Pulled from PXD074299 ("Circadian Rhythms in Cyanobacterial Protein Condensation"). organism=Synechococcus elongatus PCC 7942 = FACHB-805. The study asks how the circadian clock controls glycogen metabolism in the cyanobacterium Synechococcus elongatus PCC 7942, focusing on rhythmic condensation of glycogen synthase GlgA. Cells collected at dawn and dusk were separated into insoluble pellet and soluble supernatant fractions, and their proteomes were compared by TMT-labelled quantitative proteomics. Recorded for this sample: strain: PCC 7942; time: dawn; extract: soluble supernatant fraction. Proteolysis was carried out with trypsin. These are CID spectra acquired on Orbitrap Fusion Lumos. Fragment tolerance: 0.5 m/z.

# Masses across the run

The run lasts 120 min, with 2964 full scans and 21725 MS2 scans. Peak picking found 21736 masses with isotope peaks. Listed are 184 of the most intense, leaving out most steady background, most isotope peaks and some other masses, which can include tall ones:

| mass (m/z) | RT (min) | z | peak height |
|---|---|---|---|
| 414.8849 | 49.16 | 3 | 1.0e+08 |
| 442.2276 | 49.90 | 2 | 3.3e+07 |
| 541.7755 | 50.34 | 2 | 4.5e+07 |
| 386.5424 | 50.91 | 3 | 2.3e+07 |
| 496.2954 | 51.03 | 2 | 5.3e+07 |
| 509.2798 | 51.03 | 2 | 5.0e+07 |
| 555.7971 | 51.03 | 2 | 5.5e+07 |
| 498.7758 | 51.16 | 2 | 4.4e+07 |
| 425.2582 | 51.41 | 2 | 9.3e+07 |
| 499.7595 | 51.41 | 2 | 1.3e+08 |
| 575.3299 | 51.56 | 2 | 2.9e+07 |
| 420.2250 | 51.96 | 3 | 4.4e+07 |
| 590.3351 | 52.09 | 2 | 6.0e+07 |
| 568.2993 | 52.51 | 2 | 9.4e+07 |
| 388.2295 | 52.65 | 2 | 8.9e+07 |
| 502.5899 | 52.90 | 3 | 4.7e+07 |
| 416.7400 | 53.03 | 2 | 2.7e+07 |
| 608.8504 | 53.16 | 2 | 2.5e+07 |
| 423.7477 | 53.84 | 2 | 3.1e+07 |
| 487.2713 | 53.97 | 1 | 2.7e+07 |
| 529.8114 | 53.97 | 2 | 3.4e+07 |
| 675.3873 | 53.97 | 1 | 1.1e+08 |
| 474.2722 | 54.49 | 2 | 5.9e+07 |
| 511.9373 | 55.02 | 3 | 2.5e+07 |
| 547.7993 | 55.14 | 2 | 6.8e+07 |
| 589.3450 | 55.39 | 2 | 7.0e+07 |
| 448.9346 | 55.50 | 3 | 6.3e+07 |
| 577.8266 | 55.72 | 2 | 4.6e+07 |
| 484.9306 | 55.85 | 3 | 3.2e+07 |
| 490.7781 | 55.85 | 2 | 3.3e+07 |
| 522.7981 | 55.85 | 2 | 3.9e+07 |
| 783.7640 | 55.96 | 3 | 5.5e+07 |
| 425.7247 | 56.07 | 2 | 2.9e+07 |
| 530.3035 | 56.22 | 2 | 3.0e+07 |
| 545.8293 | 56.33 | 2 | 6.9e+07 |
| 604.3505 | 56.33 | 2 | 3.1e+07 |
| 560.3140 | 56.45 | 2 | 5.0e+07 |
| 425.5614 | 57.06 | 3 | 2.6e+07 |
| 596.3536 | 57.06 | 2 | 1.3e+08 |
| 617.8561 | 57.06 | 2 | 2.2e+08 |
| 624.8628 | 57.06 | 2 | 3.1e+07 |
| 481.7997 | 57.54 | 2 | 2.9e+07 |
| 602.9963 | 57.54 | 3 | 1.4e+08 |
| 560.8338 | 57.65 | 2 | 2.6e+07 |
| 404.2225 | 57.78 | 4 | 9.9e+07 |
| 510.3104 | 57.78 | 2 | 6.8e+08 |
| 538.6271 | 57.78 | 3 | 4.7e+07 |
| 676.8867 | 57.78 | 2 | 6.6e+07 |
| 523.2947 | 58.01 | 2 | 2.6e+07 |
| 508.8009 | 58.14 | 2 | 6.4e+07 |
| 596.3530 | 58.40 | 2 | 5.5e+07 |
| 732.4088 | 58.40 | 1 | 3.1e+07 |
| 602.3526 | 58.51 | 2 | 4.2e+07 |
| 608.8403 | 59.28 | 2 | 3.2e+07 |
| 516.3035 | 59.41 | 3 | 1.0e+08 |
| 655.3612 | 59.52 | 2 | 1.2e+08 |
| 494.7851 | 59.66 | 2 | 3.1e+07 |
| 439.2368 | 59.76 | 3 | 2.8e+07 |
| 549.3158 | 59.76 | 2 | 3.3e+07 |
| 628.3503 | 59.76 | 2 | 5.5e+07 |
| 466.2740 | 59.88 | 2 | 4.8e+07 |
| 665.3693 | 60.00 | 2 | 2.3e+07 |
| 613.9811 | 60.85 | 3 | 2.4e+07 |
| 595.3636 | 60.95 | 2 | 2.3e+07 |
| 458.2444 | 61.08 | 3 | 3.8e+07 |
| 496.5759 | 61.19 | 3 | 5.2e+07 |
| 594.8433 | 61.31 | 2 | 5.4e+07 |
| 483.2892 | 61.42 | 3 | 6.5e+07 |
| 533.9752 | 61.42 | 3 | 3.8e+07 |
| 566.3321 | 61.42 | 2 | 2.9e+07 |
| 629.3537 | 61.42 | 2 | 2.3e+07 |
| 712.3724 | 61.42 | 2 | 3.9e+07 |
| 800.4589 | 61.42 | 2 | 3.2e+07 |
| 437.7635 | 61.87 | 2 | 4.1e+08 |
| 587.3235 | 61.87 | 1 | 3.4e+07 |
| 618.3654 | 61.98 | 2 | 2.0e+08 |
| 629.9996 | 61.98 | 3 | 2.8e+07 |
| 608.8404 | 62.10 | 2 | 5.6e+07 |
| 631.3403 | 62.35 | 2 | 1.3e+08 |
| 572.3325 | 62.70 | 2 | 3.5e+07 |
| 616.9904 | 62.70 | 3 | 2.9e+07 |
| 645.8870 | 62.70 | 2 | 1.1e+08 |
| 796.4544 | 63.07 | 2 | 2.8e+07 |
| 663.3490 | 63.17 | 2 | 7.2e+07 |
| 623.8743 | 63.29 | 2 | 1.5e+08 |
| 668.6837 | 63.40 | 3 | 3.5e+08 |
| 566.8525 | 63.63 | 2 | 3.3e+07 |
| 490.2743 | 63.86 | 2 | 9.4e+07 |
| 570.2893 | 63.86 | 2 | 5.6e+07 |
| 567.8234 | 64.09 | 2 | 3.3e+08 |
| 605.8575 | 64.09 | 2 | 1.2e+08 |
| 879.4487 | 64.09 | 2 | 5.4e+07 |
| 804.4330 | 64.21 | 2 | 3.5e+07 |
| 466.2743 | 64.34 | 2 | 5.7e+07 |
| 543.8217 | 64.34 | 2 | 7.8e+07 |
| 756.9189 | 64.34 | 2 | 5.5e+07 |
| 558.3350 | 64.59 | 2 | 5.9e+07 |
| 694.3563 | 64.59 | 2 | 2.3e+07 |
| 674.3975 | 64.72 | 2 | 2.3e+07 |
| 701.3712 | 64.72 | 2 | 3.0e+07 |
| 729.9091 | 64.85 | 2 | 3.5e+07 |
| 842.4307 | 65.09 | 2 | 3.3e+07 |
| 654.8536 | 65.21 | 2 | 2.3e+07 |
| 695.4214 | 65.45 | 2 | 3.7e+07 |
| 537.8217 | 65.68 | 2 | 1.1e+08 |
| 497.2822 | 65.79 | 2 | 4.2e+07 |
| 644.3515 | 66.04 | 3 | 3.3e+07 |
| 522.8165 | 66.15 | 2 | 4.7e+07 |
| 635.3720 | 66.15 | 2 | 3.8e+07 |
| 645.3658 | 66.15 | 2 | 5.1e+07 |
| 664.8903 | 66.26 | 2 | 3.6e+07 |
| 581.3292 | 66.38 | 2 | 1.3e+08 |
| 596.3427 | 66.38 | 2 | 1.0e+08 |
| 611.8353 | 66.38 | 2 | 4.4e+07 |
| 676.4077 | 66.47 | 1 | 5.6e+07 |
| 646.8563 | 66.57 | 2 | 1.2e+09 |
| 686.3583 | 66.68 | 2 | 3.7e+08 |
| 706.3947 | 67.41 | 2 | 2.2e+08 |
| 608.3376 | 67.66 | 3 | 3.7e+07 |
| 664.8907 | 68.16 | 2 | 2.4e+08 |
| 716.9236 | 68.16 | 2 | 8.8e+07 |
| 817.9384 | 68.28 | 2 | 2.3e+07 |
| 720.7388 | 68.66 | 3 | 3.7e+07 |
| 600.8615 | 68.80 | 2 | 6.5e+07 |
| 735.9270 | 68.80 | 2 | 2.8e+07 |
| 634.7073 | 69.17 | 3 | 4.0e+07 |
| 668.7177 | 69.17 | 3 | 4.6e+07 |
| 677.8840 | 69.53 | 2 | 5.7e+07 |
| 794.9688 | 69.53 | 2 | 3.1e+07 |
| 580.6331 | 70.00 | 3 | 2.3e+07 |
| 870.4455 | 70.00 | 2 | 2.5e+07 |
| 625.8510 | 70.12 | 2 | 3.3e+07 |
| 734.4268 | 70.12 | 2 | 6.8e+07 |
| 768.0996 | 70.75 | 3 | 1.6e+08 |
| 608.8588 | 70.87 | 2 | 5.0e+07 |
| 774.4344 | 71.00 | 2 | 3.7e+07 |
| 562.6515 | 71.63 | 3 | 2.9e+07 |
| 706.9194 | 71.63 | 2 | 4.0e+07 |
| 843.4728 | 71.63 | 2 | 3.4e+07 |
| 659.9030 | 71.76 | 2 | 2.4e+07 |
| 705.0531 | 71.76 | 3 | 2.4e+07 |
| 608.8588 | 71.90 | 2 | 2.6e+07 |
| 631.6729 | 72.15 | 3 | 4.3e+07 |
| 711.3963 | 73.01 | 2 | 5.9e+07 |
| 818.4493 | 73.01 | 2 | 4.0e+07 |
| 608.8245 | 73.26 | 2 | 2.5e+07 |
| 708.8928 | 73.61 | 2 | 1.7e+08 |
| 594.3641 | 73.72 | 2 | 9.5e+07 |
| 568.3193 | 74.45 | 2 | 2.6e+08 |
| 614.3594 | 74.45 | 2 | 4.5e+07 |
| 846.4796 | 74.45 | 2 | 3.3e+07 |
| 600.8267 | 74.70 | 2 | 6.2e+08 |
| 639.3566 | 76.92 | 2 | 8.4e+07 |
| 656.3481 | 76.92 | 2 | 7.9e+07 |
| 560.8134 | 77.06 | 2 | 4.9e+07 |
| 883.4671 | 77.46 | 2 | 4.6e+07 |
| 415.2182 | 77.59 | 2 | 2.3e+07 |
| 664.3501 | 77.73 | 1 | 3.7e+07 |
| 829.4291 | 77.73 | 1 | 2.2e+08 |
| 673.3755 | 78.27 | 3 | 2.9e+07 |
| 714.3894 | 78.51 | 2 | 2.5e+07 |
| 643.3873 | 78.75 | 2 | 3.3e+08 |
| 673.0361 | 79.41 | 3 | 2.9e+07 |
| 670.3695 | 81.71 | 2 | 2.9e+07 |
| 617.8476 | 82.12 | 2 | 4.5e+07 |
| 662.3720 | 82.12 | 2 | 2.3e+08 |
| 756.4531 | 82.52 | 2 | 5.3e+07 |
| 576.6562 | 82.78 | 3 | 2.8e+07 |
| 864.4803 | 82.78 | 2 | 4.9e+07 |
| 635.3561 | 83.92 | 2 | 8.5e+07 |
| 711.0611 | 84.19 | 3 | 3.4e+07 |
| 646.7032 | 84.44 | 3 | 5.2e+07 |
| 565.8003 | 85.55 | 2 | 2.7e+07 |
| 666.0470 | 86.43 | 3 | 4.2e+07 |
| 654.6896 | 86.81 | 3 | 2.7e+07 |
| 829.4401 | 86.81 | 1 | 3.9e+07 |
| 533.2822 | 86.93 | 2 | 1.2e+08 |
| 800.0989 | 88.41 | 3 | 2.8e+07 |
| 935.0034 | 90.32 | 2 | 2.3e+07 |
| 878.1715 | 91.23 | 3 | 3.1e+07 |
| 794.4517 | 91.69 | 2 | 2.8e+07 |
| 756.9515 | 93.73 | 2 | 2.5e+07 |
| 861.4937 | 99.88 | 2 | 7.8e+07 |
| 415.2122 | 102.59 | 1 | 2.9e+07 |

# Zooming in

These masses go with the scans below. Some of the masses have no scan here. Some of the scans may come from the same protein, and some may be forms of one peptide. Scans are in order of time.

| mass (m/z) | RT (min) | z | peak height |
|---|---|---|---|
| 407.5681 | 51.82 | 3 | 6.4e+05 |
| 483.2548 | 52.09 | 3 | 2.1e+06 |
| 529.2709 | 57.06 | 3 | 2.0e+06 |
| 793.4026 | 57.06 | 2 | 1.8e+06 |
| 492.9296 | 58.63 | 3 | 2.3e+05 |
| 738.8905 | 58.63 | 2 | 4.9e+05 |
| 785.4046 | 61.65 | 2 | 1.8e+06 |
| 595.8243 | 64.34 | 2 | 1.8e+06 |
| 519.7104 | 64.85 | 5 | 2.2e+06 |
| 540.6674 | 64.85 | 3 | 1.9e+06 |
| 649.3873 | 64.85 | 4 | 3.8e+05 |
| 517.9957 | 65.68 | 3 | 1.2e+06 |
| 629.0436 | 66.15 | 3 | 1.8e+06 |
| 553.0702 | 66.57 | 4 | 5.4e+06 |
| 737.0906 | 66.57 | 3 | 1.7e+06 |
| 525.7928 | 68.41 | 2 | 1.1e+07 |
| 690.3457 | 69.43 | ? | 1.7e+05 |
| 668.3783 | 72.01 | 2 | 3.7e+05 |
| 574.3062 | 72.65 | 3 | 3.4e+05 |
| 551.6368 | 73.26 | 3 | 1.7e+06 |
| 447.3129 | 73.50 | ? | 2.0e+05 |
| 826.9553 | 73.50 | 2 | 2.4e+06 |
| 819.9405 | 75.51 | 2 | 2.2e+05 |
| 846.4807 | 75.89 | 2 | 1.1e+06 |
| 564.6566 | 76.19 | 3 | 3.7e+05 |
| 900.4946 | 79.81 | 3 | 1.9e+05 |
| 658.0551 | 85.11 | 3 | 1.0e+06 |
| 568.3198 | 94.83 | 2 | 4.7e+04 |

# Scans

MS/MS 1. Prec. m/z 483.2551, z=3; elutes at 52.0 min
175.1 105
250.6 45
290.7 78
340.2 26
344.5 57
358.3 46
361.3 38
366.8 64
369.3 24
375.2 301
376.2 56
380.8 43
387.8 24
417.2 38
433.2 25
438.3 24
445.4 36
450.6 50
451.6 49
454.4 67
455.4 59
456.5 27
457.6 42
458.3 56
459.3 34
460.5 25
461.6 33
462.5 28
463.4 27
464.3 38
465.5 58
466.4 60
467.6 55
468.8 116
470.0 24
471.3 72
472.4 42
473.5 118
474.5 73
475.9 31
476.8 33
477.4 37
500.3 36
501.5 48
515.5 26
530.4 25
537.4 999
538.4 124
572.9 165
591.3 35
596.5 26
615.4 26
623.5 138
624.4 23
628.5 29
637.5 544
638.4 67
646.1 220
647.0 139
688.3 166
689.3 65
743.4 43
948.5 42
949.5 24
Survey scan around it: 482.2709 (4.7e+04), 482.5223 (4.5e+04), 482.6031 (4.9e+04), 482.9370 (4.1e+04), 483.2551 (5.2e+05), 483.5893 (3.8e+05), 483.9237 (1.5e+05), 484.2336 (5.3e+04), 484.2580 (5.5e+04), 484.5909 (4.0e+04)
Sequence: [+229.1629]-NRPYPTDAER - almost certain, 99%
Fragment matches: 175.1 is y1+, 375.2 is y3+, 591.3 is y5+, 688.3 is y6+, 948.5 is y8+, 500.3 is b2+, 537.4 is b7++, 572.9 is b8++, 637.5 is b9++, 376.2 is y3+ M+1, 689.3 is y6+ M+1, 949.5 is y8+ M+1

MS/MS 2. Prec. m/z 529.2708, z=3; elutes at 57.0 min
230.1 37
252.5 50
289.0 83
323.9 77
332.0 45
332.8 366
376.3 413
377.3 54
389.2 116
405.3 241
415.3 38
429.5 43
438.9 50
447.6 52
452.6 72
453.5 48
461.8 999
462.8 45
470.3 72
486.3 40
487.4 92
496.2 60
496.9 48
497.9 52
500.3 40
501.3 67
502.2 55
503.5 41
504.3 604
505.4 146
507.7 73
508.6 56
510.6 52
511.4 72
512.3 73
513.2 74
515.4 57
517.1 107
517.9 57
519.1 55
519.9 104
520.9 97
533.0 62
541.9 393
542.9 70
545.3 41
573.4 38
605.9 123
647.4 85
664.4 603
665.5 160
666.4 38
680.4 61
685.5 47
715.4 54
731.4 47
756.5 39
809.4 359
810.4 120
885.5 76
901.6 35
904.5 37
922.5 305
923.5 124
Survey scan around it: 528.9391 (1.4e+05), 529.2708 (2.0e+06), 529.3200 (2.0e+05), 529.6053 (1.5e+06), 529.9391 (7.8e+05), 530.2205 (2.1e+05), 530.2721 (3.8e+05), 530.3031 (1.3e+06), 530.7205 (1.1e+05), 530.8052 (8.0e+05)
Sequence: [+229.1629]-SSEM[+15.9949]ELC[+57.0215]QK[+229.1629] - almost certain, 99%
Fragment matches: 376.3 is y1+, 504.3 is y2+, 664.4 is y3+, 332.8 is y3++, 389.2 is y4++, 680.4 is b4+, 809.4 is b5+, 405.3 is b5++, 922.5 is b6+, 461.8 is b6++, 541.9 is b7++, 605.9 is b8++, 486.3 is y2-H2O+, 487.4 is y2-NH3+, 647.4 is y3-NH3+, 377.3 is y1+ M+1, 505.4 is y2+ M+1, 665.5 is y3+ M+1, 810.4 is b5+ M+1, 923.5 is b6+ M+1

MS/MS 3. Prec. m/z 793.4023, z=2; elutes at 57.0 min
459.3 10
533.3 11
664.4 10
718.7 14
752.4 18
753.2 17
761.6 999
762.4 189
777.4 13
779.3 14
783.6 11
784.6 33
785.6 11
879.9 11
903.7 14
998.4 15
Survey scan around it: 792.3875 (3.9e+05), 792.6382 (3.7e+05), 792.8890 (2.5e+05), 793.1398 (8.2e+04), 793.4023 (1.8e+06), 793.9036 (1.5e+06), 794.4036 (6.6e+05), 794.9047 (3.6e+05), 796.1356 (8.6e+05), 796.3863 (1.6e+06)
Sequence: [+229.1629]-SSEM[+15.9949]ELC[+57.0215]QK[+229.1629] - highly likely, 90%
Fragment matches: 784.6 is precursor-H2O++

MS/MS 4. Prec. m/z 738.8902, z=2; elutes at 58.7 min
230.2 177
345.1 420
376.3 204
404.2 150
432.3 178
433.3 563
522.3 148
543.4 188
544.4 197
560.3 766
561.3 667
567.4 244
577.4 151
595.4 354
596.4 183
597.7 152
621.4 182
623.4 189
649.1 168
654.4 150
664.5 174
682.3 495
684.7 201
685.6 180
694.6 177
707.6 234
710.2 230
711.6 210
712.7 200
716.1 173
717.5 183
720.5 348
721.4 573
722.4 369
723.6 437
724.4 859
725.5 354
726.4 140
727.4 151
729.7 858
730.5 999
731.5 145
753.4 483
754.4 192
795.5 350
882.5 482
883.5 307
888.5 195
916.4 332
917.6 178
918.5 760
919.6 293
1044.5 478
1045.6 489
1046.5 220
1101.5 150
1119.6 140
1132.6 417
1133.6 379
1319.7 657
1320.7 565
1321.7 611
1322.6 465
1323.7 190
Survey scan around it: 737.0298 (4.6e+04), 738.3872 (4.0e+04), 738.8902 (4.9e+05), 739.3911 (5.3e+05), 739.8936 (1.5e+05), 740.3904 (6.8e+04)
Sequence: [+229.1629]-DSYSAYQGK[+229.1629] - almost certain, 99%
Fragment matches: 376.3 is y1+, 433.3 is y2+, 724.4 is y4+, 795.5 is y5+, 882.5 is y6+, 1045.6 is y7+, 1132.6 is y8+, 345.1 is b1+, 432.3 is b2+, 595.4 is b3+, 682.3 is b4+, 753.4 is b5+, 916.4 is b6+, 1044.5 is b7+, 1101.5 is b8+, 543.4 is y3-H2O+, 544.4 is y3-NH3+, 577.4 is b3-H2O+, 404.2 is a2+, 567.4 is a3+, 654.4 is a4+, 888.5 is a6+, 729.7 is precursor-H2O++, 596.4 is b3+ M+1, 725.5 is y4+ M+1, 754.4 is b5+ M+1, 883.5 is y6+ M+1, 917.6 is b6+ M+1, 1046.5 is y7+ M+1, 1133.6 is y8+ M+1

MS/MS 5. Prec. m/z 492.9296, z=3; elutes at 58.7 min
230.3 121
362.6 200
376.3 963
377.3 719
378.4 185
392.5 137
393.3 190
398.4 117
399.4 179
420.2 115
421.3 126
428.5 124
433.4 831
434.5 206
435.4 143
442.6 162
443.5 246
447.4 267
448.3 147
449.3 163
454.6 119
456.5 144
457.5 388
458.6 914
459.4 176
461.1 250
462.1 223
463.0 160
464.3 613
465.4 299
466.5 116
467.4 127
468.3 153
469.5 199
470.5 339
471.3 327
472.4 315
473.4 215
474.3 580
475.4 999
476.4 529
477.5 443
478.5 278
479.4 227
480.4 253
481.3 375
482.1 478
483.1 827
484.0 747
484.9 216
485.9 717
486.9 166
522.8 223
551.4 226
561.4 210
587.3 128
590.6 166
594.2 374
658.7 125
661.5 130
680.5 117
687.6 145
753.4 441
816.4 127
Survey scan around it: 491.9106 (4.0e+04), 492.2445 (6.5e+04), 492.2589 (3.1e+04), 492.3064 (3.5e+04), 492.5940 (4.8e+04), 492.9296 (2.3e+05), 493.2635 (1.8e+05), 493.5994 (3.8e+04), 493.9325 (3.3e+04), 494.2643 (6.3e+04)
The same neutral mass as scan 4, in a different charge state and at about the same time. Shared peaks include that scan's b5+, y1+ and y2+.
Sequence: [+229.1629]-DSYSAYQGK[+229.1629] - highly likely, 90%
Fragment matches: 376.3 is y1+, 433.4 is y2+, 561.4 is y3+, 398.4 is y5++, 753.4 is b5+, 458.6 is b6++, 522.8 is b7++, 551.4 is b8++, 434.5 is y2+ M+1

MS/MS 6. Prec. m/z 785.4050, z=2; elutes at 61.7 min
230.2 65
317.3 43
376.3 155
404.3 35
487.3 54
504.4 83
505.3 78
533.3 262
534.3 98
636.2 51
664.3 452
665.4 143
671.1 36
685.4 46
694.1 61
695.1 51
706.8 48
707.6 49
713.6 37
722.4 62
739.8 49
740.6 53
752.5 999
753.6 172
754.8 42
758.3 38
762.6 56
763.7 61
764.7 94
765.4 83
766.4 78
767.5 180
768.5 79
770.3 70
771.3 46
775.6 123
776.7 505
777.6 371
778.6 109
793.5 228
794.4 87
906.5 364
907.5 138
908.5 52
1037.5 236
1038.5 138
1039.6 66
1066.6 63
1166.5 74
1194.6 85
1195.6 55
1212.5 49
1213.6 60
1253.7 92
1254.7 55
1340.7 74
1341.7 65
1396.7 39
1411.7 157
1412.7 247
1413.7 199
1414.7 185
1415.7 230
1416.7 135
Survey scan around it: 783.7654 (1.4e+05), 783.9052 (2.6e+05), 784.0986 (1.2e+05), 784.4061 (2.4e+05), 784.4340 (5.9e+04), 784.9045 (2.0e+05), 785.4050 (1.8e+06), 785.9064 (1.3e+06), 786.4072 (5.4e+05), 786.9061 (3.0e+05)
Sequence: [+229.1629]-SSEMELC[+57.0215]QK[+229.1629] - almost certain, 99%
Fragment matches: 504.4 is y2+, 906.5 is y5+, 1037.5 is y6+, 1253.7 is y8+, 317.3 is b1+, 404.3 is b2+, 533.3 is b3+, 793.5 is b5+, 1066.6 is b7+, 1194.6 is b8+, 487.3 is y2-NH3+, 765.4 is a5+, 376.3 is y1+ or a2+, 664.3 is b4+ or y3+, 776.7 is precursor-H2O++, 534.3 is b3+ M+1, 794.4 is b5+ M+1, 907.5 is y5+ M+1, 1038.5 is y6+ M+1, 1195.6 is b8+ M+1, 1254.7 is y8+ M+1

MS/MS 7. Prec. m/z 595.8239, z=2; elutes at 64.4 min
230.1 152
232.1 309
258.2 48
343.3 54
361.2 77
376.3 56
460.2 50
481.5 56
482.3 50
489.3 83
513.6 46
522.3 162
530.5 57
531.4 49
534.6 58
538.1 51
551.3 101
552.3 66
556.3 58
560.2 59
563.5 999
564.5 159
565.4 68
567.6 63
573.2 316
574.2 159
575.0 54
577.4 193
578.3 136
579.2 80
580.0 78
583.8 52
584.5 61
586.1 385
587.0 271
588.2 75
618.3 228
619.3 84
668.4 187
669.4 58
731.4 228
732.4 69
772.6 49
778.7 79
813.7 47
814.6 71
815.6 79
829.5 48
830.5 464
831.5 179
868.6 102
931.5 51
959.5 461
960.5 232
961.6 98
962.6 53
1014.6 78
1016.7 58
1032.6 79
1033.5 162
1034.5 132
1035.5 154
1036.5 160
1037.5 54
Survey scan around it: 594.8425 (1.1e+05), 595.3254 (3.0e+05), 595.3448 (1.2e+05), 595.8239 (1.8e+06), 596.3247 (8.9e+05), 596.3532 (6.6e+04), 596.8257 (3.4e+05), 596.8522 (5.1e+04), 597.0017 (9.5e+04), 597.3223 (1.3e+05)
Sequence: [+229.1629]-MGAELVEGR - almost certain, 99%
Fragment matches: 232.1 is y2+, 460.2 is y4+, 573.2 is y5+, 830.5 is y8+, 489.3 is b3+, 618.3 is b4+, 731.4 is b5+, 959.5 is b7+, 1016.7 is b8+, 556.3 is y5-NH3+, 931.5 is a7+, 574.2 is y5+ M+1, 619.3 is b4+ M+1, 732.4 is b5+ M+1, 831.5 is y8+ M+1, 960.5 is b7+ M+1

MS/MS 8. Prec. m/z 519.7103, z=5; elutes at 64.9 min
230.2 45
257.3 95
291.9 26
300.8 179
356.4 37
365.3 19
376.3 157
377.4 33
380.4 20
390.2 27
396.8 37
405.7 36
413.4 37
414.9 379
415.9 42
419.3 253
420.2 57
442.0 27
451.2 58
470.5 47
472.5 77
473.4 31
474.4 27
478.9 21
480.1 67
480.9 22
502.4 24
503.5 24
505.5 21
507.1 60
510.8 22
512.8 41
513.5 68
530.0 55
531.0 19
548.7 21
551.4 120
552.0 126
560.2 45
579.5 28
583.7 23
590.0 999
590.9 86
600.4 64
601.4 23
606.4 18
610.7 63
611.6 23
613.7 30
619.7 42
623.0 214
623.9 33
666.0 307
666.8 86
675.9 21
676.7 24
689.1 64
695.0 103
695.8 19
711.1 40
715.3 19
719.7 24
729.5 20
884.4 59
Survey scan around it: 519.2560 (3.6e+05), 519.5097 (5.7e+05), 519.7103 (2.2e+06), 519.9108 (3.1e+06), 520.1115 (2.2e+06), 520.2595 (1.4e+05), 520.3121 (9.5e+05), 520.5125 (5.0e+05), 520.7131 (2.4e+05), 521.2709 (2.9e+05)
Sequence: [+229.1629]-RNVK[+229.1629]PIALSVDDVESHK[+229.1629] - almost certain, 99%
Fragment matches: 376.3 is y1+, 513.5 is y2+, 257.3 is y2++, 600.4 is y3+, 729.5 is y4+, 414.9 is y5++, 579.5 is y8++, 551.4 is b11+++, 590.0 is b12+++, 666.0 is b14+++, 695.0 is b15+++, 623.0 is y9++ or b13+++, 377.4 is y1+ M+1, 601.4 is y3+ M+1

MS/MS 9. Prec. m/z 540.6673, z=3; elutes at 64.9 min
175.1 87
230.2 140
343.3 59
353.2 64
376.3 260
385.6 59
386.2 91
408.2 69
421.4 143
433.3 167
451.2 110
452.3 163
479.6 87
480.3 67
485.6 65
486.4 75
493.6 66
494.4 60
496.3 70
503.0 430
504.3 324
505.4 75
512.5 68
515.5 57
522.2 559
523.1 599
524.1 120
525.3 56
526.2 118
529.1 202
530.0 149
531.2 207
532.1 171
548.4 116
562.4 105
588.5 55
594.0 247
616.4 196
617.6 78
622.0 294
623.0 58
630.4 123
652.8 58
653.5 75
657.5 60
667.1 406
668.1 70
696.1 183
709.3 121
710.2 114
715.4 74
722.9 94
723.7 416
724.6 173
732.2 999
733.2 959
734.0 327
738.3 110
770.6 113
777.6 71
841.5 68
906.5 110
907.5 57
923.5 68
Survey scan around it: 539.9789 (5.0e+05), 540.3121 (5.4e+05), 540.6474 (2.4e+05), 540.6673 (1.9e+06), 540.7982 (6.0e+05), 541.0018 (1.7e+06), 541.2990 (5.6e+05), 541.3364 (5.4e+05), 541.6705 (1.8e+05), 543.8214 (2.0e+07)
Sequence: [+229.1629]-GVTEVK[+229.1629]PYLR - almost certain, 99%
Fragment matches: 175.1 is y1+, 451.2 is y3+, 548.4 is y4+, 503.0 is y6++, 386.2 is b2+, 616.4 is b4+, 715.4 is b5+, 667.1 is b8++, 723.7 is b9++, 433.3 is y3-H2O+

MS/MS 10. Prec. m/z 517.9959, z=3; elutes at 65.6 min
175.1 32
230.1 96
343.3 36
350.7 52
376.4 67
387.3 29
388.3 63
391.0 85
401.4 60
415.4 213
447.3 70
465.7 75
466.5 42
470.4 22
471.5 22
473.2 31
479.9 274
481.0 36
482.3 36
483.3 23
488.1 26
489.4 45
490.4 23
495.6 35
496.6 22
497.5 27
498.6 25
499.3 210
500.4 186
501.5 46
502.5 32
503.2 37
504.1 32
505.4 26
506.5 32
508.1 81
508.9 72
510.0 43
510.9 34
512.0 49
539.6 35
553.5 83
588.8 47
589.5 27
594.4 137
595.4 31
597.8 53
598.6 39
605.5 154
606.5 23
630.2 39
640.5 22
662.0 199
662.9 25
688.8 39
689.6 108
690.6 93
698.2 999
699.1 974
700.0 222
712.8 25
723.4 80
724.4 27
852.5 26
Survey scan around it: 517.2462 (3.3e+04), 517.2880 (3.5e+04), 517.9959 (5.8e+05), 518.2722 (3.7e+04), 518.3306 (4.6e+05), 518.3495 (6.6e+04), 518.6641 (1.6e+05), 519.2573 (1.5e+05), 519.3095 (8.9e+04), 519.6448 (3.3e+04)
Sequence: [+229.1629]-LK[+229.1629]EEFAK[+229.1629] - almost certain, 99%
Fragment matches: 376.4 is y1+, 447.3 is y2+, 594.4 is y3+, 723.4 is y4+, 852.5 is y5+, 605.5 is y6++, 343.3 is b1+, 415.4 is b3++, 479.9 is b4++, 553.5 is b5++, 595.4 is y3+ M+1, 724.4 is y4+ M+1

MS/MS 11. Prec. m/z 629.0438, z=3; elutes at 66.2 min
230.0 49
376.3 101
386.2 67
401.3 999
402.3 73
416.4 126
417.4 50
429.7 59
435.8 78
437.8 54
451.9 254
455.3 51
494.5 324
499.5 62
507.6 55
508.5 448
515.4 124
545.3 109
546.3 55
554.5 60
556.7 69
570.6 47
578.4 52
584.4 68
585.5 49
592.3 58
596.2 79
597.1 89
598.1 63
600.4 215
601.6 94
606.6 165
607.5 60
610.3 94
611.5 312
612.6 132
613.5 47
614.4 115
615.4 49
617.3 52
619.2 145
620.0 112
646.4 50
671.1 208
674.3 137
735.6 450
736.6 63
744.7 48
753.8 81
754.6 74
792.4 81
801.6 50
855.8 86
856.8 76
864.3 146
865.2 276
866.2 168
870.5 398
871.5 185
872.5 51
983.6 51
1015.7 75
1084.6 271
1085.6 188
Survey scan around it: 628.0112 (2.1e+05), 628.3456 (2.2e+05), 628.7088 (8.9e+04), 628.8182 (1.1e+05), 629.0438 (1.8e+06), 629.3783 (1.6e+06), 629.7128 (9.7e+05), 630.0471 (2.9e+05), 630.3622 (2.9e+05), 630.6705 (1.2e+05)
Sequence: [+229.1629]-K[+229.1629]VDTLPVEEIQR - almost certain, 99%
Fragment matches: 416.4 is y3+, 545.3 is y4+, 674.3 is y5+, 870.5 is y7+, 435.8 is y7++, 983.6 is y8+, 1084.6 is y9+, 600.4 is y10++, 801.6 is b3+, 401.3 is b3++, 451.9 is b4++, 1015.7 is b5+, 508.5 is b5++, 606.6 is b7++, 671.1 is b8++, 735.6 is b9++, 792.4 is b10++, 417.4 is y3+ M+1, 871.5 is y7+ M+1, 1085.6 is y9+ M+1

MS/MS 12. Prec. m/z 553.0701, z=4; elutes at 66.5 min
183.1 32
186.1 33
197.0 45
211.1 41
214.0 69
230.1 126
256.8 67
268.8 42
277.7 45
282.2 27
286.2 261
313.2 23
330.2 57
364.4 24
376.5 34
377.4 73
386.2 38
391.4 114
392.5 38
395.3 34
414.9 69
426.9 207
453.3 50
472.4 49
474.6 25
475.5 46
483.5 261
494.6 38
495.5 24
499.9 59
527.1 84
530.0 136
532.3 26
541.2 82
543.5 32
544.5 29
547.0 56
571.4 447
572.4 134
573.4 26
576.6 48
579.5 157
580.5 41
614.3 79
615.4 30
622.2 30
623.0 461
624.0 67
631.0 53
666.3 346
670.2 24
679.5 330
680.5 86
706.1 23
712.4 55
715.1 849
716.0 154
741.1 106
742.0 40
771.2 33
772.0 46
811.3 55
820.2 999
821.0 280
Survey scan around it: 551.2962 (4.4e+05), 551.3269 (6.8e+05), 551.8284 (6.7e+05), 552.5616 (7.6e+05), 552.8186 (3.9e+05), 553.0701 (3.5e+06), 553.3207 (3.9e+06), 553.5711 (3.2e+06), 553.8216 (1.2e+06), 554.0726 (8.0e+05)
Sequence: NVK[+229.1629]PIALSVDDVESHK[+229.1629] - almost certain, 99%
Fragment matches: 530.0 is y7++, 579.5 is y8++, 623.0 is y9++, 679.5 is y10++, 715.1 is y11++, 820.2 is y13++, 666.3 is y14+++, 214.0 is b2+, 571.4 is b3+, 286.2 is b3++, 391.4 is b5++, 426.9 is b6++, 483.5 is b7++, 527.1 is b8++, 741.1 is b12++, 572.4 is b3+ M+1

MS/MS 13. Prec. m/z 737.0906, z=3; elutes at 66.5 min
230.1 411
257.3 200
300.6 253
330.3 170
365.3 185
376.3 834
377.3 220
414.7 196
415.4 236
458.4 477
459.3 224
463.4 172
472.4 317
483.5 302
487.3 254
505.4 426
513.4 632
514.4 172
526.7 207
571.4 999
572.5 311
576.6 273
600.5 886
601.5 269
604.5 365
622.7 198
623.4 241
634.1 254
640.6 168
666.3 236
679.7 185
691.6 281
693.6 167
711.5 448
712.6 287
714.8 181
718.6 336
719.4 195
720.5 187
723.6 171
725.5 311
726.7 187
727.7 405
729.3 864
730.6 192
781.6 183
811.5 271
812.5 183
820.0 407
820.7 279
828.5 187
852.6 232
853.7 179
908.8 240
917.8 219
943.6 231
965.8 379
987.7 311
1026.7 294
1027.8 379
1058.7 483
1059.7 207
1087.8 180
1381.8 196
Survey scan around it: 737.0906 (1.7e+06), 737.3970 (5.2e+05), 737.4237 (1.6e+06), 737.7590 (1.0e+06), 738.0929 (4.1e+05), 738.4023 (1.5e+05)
Same neutral mass as scan 12, in a different charge state and at about the same time. Shared peaks include scan 12's b3+, b7++, b8++, y10++, y11++, y13++ and y14+++.
Sequence: NVK[+229.1629]PIALSVDDVESHK[+229.1629] - almost certain, 99%
Fragment matches: 376.3 is y1+, 513.4 is y2+, 257.3 is y2++, 600.5 is y3+, 729.3 is y4+, 365.3 is y4++, 828.5 is y5+, 414.7 is y5++, 943.6 is y6+, 472.4 is y6++, 1058.7 is y7+, 679.7 is y10++, 714.8 is y11++, 820.0 is y13++, 666.3 is y14+++, 571.4 is b3+, 781.6 is b5+, 852.6 is b6+, 965.8 is b7+, 483.5 is b7++, 526.7 is b8++, 576.6 is b9++, 634.1 is b10++, 1381.8 is b11+, 691.6 is b11++, 917.8 is b15++, 377.3 is y1+ M+1, 514.4 is y2+ M+1, 572.5 is b3+ M+1, 601.5 is y3+ M+1, 1059.7 is y7+ M+1

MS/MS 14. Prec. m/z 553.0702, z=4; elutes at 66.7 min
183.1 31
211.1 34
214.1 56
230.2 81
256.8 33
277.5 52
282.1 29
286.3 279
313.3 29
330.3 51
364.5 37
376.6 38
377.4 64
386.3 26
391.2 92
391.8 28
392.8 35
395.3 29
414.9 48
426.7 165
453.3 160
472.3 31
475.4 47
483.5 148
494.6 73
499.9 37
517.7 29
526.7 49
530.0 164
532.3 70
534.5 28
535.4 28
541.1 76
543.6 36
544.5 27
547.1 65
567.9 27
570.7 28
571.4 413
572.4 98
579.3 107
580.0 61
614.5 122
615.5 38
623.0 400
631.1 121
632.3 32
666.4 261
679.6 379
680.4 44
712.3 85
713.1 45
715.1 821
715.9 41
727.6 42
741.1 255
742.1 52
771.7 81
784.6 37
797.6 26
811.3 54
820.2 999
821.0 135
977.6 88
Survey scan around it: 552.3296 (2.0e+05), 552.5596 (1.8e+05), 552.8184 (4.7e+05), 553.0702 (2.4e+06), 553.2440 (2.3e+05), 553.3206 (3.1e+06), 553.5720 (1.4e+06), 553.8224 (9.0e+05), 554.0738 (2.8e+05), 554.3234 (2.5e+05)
Same precursor as scan 12 and at about the same time. The peaks in common include scan 12's b12++, y7++, y8++, y9++, y10++, y11++, y13++ and y14+++.
Sequence: NVK[+229.1629]PIALSVDDVESHK[+229.1629] - almost certain, 99%
Fragment matches: 530.0 is y7++, 579.3 is y8++, 623.0 is y9++, 679.6 is y10++, 453.3 is y10+++, 715.1 is y11++, 771.7 is y12++, 820.2 is y13++, 666.4 is y14+++, 214.1 is b2+, 571.4 is b3+, 286.3 is b3++, 391.2 is b5++, 426.7 is b6++, 483.5 is b7++, 741.1 is b12++, 712.3 is y4-NH3+, 572.4 is b3+ M+1

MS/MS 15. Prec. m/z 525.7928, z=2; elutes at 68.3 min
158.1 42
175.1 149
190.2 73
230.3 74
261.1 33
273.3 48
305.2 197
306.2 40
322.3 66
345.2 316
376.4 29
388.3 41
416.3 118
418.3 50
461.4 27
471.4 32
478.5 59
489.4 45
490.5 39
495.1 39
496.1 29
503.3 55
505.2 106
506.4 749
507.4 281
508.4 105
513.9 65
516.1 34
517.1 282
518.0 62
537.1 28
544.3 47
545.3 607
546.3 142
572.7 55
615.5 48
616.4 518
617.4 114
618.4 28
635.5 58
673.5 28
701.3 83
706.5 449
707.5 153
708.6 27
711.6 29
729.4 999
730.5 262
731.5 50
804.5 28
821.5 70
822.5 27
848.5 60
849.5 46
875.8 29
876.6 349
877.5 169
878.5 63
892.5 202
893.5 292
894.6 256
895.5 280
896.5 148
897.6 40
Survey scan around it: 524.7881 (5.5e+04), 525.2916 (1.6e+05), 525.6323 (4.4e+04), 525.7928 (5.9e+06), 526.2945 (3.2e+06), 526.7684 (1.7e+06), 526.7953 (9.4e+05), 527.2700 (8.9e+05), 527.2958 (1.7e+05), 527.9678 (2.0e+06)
Sequence: [+229.1629]-DAEALFR - almost certain, 99%
Fragment matches: 175.1 is y1+, 322.3 is y2+, 506.4 is y4+, 635.5 is y5+, 706.5 is y6+, 345.2 is b1+, 416.3 is b2+, 545.3 is b3+, 616.4 is b4+, 729.4 is b5+, 876.6 is b6+, 158.1 is y1-NH3+, 305.2 is y2-NH3+, 418.3 is y3-NH3+, 388.3 is a2+, 848.5 is a6+, 517.1 is precursor-H2O++, 507.4 is y4+ M+1, 546.3 is b3+ M+1, 707.5 is y6+ M+1, 730.5 is b5+ M+1, 877.5 is b6+ M+1

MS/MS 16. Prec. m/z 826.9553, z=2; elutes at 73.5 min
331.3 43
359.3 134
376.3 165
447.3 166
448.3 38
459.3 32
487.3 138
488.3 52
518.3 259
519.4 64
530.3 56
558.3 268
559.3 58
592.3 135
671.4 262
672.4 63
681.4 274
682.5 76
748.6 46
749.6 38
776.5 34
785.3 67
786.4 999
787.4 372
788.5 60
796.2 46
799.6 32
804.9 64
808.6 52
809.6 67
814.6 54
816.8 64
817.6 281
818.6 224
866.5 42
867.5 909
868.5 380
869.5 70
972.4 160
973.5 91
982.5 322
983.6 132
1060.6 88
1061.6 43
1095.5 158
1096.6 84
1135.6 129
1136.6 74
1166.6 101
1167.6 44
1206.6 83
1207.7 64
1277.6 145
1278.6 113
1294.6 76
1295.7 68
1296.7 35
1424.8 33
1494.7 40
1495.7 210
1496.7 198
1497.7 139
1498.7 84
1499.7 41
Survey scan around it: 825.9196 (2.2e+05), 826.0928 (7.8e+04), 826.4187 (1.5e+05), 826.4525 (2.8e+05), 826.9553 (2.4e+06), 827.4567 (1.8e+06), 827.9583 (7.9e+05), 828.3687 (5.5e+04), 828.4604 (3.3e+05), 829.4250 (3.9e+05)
Sequence: [+229.1629]-EQAIDWYAAK[+229.1629] - almost certain, 99%
Fragment matches: 376.3 is y1+, 447.3 is y2+, 518.3 is y3+, 681.4 is y4+, 867.5 is y5+, 982.5 is y6+, 1095.5 is y7+, 1166.6 is y8+, 1294.6 is y9+, 359.3 is b1+, 487.3 is b2+, 558.3 is b3+, 671.4 is b4+, 786.4 is b5+, 972.4 is b6+, 1135.6 is b7+, 1206.6 is b8+, 1277.6 is b9+, 331.3 is a1+, 459.3 is a2+, 530.3 is a3+, 448.3 is y2+ M+1, 488.3 is b2+ M+1, 519.4 is y3+ M+1, 559.3 is b3+ M+1, 672.4 is b4+ M+1, 682.5 is y4+ M+1, 787.4 is b5+ M+1, 868.5 is y5+ M+1, 973.5 is b6+ M+1, 983.6 is y6+ M+1, 1096.6 is y7+ M+1, 1136.6 is b7+ M+1, 1167.6 is y8+ M+1, 1207.7 is b8+ M+1, 1278.6 is b9+ M+1, 1295.7 is y9+ M+1

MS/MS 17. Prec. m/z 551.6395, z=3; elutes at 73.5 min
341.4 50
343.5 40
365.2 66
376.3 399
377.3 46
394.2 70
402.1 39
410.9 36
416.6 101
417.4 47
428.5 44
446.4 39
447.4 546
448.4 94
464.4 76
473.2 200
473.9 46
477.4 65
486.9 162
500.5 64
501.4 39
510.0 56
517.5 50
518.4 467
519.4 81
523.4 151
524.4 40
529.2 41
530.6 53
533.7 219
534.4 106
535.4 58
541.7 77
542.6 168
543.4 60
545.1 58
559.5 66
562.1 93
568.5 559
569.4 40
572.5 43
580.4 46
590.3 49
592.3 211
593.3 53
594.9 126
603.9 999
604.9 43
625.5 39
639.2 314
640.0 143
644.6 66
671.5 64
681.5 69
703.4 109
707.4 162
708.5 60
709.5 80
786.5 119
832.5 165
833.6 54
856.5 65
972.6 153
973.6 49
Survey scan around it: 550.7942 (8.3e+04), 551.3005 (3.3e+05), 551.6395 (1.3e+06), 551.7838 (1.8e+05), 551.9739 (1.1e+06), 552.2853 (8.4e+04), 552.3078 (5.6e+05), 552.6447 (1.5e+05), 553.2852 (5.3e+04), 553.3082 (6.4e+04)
Same neutral mass as scan 16, in a different charge state and at about the same time. Shared peaks include scan 16's b4+, b5+, b6+, y1+, y2+, y3+ and y4+.
Sequence: [+229.1629]-EQAIDWYAAK[+229.1629] - almost certain, 99%
Fragment matches: 376.3 is y1+, 447.4 is y2+, 518.4 is y3+, 681.5 is y4+, 671.5 is b4+, 786.5 is b5+, 972.6 is b6+, 486.9 is b6++, 568.5 is b7++, 603.9 is b8++, 639.2 is b9++, 594.9 is b8-H2O++, 377.3 is y1+ M+1, 448.4 is y2+ M+1, 519.4 is y3+ M+1, 973.6 is b6+ M+1

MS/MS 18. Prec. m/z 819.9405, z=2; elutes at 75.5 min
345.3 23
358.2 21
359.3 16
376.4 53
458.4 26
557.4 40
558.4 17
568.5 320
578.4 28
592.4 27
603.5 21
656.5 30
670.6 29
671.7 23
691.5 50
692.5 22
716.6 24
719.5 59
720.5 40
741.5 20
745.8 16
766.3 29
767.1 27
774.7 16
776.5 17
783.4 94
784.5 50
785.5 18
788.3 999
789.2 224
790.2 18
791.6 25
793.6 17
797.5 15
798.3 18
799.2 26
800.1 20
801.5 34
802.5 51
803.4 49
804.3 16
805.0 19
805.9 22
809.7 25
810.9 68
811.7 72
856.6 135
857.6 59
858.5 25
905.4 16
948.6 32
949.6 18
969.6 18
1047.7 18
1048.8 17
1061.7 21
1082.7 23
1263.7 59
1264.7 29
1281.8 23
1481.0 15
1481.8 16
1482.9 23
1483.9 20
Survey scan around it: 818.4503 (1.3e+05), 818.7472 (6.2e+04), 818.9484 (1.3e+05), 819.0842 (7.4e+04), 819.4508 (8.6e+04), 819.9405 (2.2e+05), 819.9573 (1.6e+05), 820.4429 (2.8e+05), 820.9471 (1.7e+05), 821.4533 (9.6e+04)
Sequence: [+229.1629]-DLVIADGYLQM[+15.9949]R - highly likely, 90%
Fragment matches: 783.4 is y6+, 1082.7 is y9+, 345.3 is b1+, 458.4 is b2+, 557.4 is b3+, 670.6 is b4+, 741.5 is b5+, 856.6 is b6+, 558.4 is b3+ M+1, 784.5 is y6+ M+1, 857.6 is b6+ M+1

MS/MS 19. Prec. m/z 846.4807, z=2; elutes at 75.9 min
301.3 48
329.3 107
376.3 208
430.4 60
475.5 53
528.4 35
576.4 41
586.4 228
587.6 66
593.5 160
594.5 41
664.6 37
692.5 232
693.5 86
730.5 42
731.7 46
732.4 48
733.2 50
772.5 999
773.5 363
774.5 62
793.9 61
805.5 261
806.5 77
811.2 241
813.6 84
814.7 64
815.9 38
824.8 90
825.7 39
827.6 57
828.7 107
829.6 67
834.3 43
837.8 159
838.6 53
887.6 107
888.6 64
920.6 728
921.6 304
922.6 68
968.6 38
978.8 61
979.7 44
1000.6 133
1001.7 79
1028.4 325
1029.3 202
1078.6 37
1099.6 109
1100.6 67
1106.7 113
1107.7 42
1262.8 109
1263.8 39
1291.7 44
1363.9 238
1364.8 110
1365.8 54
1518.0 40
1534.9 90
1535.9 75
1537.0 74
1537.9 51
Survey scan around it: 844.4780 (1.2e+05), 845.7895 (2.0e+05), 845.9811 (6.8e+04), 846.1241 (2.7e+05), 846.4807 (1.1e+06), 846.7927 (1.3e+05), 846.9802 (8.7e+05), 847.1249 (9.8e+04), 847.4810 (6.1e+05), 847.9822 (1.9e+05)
Sequence: [+229.1629]-VTYVIDGEGQIIR - almost certain, 99%
Fragment matches: 586.4 is y5+, 772.5 is y7+, 887.6 is y8+, 1000.6 is y9+, 1099.6 is y10+, 1262.8 is y11+, 1363.9 is y12+, 329.3 is b1+, 430.4 is b2+, 593.5 is b3+, 692.5 is b4+, 805.5 is b5+, 920.6 is b6+, 1106.7 is b8+, 1291.7 is b10+, 1518.0 is b12+, 576.4 is b3-NH3+, 301.3 is a1+, 664.6 is a4+, 837.8 is precursor-H2O++, 587.6 is y5+ M+1, 594.5 is b3+ M+1, 693.5 is b4+ M+1, 773.5 is y7+ M+1, 806.5 is b5+ M+1, 888.6 is y8+ M+1, 921.6 is b6+ M+1, 1001.7 is y9+ M+1, 1100.6 is y10+ M+1, 1107.7 is b8+ M+1, 1364.8 is y12+ M+1

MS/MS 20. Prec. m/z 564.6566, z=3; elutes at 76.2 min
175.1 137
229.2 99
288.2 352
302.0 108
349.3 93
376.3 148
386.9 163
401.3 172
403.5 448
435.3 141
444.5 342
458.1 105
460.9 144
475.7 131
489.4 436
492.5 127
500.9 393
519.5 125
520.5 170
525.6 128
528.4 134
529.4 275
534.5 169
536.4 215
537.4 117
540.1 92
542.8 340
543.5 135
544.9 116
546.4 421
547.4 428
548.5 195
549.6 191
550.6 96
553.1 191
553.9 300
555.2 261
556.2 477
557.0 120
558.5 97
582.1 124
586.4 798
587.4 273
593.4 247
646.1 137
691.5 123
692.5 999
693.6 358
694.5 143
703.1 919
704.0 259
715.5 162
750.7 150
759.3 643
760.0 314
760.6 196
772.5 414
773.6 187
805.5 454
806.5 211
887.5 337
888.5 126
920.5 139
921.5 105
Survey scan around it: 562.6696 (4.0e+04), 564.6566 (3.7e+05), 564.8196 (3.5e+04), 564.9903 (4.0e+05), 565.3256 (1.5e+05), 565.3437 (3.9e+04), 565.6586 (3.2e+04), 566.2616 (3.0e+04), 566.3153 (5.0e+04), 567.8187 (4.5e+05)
Same neutral mass as scan 19, at another charge and at about the same time. The peaks in common include that scan's b3+, b4+, b5+, b6+, y5+, y7+ and y8+.
Sequence: [+229.1629]-VTYVIDGEGQIIR - almost certain, 99%
Fragment matches: 175.1 is y1+, 288.2 is y2+, 401.3 is y3+, 529.4 is y4+, 586.4 is y5+, 715.5 is y6+, 772.5 is y7+, 386.9 is y7++, 887.5 is y8+, 444.5 is y8++, 500.9 is y9++, 593.4 is b3+, 692.5 is b4+, 805.5 is b5+, 920.5 is b6+, 460.9 is b6++, 489.4 is b7++, 553.9 is b8++, 703.1 is b11++, 759.3 is b12++, 544.9 is b8-H2O++, 587.4 is y5+ M+1, 693.6 is b4+ M+1, 773.6 is y7+ M+1, 806.5 is b5+ M+1, 888.5 is y8+ M+1, 921.5 is b6+ M+1

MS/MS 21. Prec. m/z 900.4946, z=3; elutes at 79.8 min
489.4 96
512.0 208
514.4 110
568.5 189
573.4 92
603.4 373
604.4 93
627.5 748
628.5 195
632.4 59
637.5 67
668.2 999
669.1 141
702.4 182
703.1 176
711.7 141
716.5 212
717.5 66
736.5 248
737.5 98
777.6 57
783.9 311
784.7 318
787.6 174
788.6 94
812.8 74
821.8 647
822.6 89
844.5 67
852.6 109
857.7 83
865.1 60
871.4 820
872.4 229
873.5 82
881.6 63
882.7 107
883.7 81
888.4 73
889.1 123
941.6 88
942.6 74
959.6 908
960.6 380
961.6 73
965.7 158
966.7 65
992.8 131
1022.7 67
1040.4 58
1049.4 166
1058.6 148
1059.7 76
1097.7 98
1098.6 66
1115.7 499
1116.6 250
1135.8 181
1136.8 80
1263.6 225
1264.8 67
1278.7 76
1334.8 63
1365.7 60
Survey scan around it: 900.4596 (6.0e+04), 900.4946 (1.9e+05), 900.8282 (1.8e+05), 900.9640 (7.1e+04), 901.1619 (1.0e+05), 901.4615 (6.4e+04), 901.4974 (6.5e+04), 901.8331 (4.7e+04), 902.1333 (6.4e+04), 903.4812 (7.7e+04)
Sequence: [+229.1629]-GQVLPQLGLQASYGVN[+0.9840]GAINSNLR - almost certain, 98%
Fragment matches: 489.4 is y4+, 603.4 is y5+, 716.5 is y6+, 787.6 is y7+, 844.5 is y8+, 959.6 is y9+, 1058.6 is y10+, 1115.7 is y11+, 1278.7 is y12+, 1365.7 is y13+, 514.4 is b3+, 627.5 is b4+, 852.6 is b6+, 965.7 is b7+, 1022.7 is b8+, 512.0 is b8++, 1135.8 is b9+, 568.5 is b9++, 1334.8 is b11+, 668.2 is b11++, 711.7 is b12++, 821.8 is b14++, 871.4 is b15++, 992.8 is b18++, 1049.4 is b19++, 941.6 is y9-H2O+, 783.9 is b13-H2O++, 812.8 is b14-H2O++, 604.4 is y5+ M+1, 628.5 is b4+ M+1, 717.5 is y6+ M+1, 788.6 is y7+ M+1, 960.6 is y9+ M+1, 966.7 is b7+ M+1, 1059.7 is y10+ M+1, 1116.6 is y11+ M+1, 1136.8 is b9+ M+1

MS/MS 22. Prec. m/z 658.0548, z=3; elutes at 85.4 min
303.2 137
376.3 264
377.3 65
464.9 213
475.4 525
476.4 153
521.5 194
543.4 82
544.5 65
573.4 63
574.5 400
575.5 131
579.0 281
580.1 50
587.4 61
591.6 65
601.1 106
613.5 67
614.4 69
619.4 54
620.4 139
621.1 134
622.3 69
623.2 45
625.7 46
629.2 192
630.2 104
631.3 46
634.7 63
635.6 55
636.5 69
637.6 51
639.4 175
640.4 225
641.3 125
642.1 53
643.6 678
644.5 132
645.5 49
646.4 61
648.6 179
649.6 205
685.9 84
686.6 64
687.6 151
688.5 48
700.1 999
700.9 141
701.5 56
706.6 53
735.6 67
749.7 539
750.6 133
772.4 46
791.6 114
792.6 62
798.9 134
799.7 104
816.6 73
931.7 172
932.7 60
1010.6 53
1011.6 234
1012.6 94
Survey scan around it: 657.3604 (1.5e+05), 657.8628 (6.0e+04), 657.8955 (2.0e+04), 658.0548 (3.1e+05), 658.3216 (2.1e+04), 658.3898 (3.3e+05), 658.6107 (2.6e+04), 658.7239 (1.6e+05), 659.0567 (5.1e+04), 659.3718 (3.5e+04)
Sequence: [+229.1629]-AYVLDHLDELVVK[+229.1629] - almost certain, 99%
Fragment matches: 376.3 is y1+, 475.4 is y2+, 574.5 is y3+, 687.6 is y4+, 816.6 is y5+, 931.7 is y6+, 591.6 is y8++, 791.6 is b5+, 464.9 is b6++, 521.5 is b7++, 579.0 is b8++, 643.6 is b9++, 700.1 is b10++, 749.7 is b11++, 798.9 is b12++, 377.3 is y1+ M+1, 476.4 is y2+ M+1, 575.5 is y3+ M+1, 688.5 is y4+ M+1, 792.6 is b5+ M+1, 932.7 is y6+ M+1

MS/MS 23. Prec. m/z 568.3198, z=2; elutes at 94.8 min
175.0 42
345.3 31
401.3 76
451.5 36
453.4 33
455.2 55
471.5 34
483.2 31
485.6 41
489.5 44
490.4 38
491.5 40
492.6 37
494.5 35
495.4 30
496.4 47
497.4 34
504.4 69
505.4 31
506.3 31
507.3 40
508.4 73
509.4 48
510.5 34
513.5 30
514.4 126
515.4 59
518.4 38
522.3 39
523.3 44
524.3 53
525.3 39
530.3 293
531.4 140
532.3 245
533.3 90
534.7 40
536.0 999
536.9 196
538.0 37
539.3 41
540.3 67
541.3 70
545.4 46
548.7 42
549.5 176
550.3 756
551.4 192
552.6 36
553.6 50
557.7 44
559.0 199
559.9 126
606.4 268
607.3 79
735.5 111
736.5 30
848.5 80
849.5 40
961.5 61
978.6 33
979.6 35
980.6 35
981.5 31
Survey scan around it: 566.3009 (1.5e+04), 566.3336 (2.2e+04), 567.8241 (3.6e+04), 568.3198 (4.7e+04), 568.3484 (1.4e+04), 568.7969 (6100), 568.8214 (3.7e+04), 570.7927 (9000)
Sequence: [+229.1629]-NFDELLR - almost certain, 98%
Fragment matches: 401.3 is y3+, 530.3 is y4+, 491.5 is b2+, 606.4 is b3+, 735.5 is b4+, 848.5 is b5+, 961.5 is b6+, 531.4 is y4+ M+1, 607.3 is b3+ M+1, 736.5 is b4+ M+1, 849.5 is b5+ M+1

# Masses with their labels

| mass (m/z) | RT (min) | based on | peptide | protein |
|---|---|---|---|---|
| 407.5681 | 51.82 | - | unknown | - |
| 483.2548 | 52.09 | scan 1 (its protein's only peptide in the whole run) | [+229.1629]-NRPYPTDAER | dTDP-4-dehydrorhamnose reductase (Q31LE0) (rests on one peptide) |
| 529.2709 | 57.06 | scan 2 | [+229.1629]-SSEM[+15.9949]ELC[+57.0215]QK[+229.1629] | Phosphate-binding protein (Q31KE5) |
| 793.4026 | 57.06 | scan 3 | [+229.1629]-SSEM[+15.9949]ELC[+57.0215]QK[+229.1629] | Phosphate-binding protein (Q31KE5) |
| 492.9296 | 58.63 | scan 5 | [+229.1629]-DSYSAYQGK[+229.1629] | thioredoxin-dependent peroxiredoxin (Q31L59) |
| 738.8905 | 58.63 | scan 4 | [+229.1629]-DSYSAYQGK[+229.1629] | thioredoxin-dependent peroxiredoxin (Q31L59) |
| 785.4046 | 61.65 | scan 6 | [+229.1629]-SSEMELC[+57.0215]QK[+229.1629] | Phosphate-binding protein (Q31KE5) |
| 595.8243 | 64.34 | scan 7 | [+229.1629]-MGAELVEGR | Circularly permuted ATP-grasp type 2 domain-containing protein (Q31PF7) |
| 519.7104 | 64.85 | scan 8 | [+229.1629]-RNVK[+229.1629]PIALSVDDVESHK[+229.1629] | 1-Cys peroxiredoxin (Q31KE0) |
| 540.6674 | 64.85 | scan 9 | [+229.1629]-GVTEVK[+229.1629]PYLR | 1-Cys peroxiredoxin (Q31KE0) |
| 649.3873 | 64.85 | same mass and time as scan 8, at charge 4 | [+229.1629]-RNVK[+229.1629]PIALSVDDVESHK[+229.1629] | 1-Cys peroxiredoxin (Q31KE0) |
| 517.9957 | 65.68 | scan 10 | [+229.1629]-LK[+229.1629]EEFAK[+229.1629] | 1-Cys peroxiredoxin (Q31KE0) |
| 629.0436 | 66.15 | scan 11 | [+229.1629]-K[+229.1629]VDTLPVEEIQR | Circularly permuted ATP-grasp type 2 domain-containing protein (Q31PF7) |
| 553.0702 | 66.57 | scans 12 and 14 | NVK[+229.1629]PIALSVDDVESHK[+229.1629] | 1-Cys peroxiredoxin (Q31KE0) |
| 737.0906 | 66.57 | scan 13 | NVK[+229.1629]PIALSVDDVESHK[+229.1629] | 1-Cys peroxiredoxin (Q31KE0) |
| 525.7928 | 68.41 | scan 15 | [+229.1629]-DAEALFR | Outer membrane efflux protein (Q31MC8) |
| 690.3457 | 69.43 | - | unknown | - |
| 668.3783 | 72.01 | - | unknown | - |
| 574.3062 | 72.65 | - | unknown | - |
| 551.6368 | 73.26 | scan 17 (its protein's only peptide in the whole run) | [+229.1629]-EQAIDWYAAK[+229.1629] | pheT (rests on one peptide) |
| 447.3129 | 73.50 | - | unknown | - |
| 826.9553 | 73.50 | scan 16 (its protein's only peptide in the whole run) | [+229.1629]-EQAIDWYAAK[+229.1629] | pheT (rests on one peptide) |
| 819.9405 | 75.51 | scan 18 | [+229.1629]-DLVIADGYLQM[+15.9949]R | Circularly permuted ATP-grasp type 2 domain-containing protein (Q31PF7) |
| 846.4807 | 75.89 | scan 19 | [+229.1629]-VTYVIDGEGQIIR | thioredoxin-dependent peroxiredoxin (Q31L59) |
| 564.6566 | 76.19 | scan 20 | [+229.1629]-VTYVIDGEGQIIR | thioredoxin-dependent peroxiredoxin (Q31L59) |
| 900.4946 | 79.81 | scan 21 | [+229.1629]-GQVLPQLGLQASYGVN[+0.9840]GAINSNLR | Outer membrane efflux protein (Q31MC8) |
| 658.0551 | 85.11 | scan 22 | [+229.1629]-AYVLDHLDELVVK[+229.1629] | Circularly permuted ATP-grasp type 2 domain-containing protein (Q31PF7) |
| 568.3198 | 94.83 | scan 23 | [+229.1629]-NFDELLR | 1-Cys peroxiredoxin (Q31KE0) |

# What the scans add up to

- Scans 4, 5, 19 and 20: 2 peptides of thioredoxin-dependent peroxiredoxin (Synpcc7942_2180, Q31L59). These scans cover residues 54-62 and 113-125 of its 145 residues.
- Scans 7, 11, 18 and 22: 4 peptides of Circularly permuted ATP-grasp type 2 domain-containing protein (Synpcc7942_1032, Q31PF7). These scans cover residues 32-43, 245-265 and 359-371 of its 488 residues.
- Scans 8, 9, 10, 12, 13, 14 and 23: 5 peptides of 1-Cys peroxiredoxin (Synpcc7942_2449, Q31KE0). These scans cover residues 55-78, 146-152 and 195-204 of its 211 residues.
- Scans 15 and 21: 2 peptides of Outer membrane efflux protein (Synpcc7942_1761, Q31MC8). These scans cover residues 295-301 and 399-422 of its 576 residues.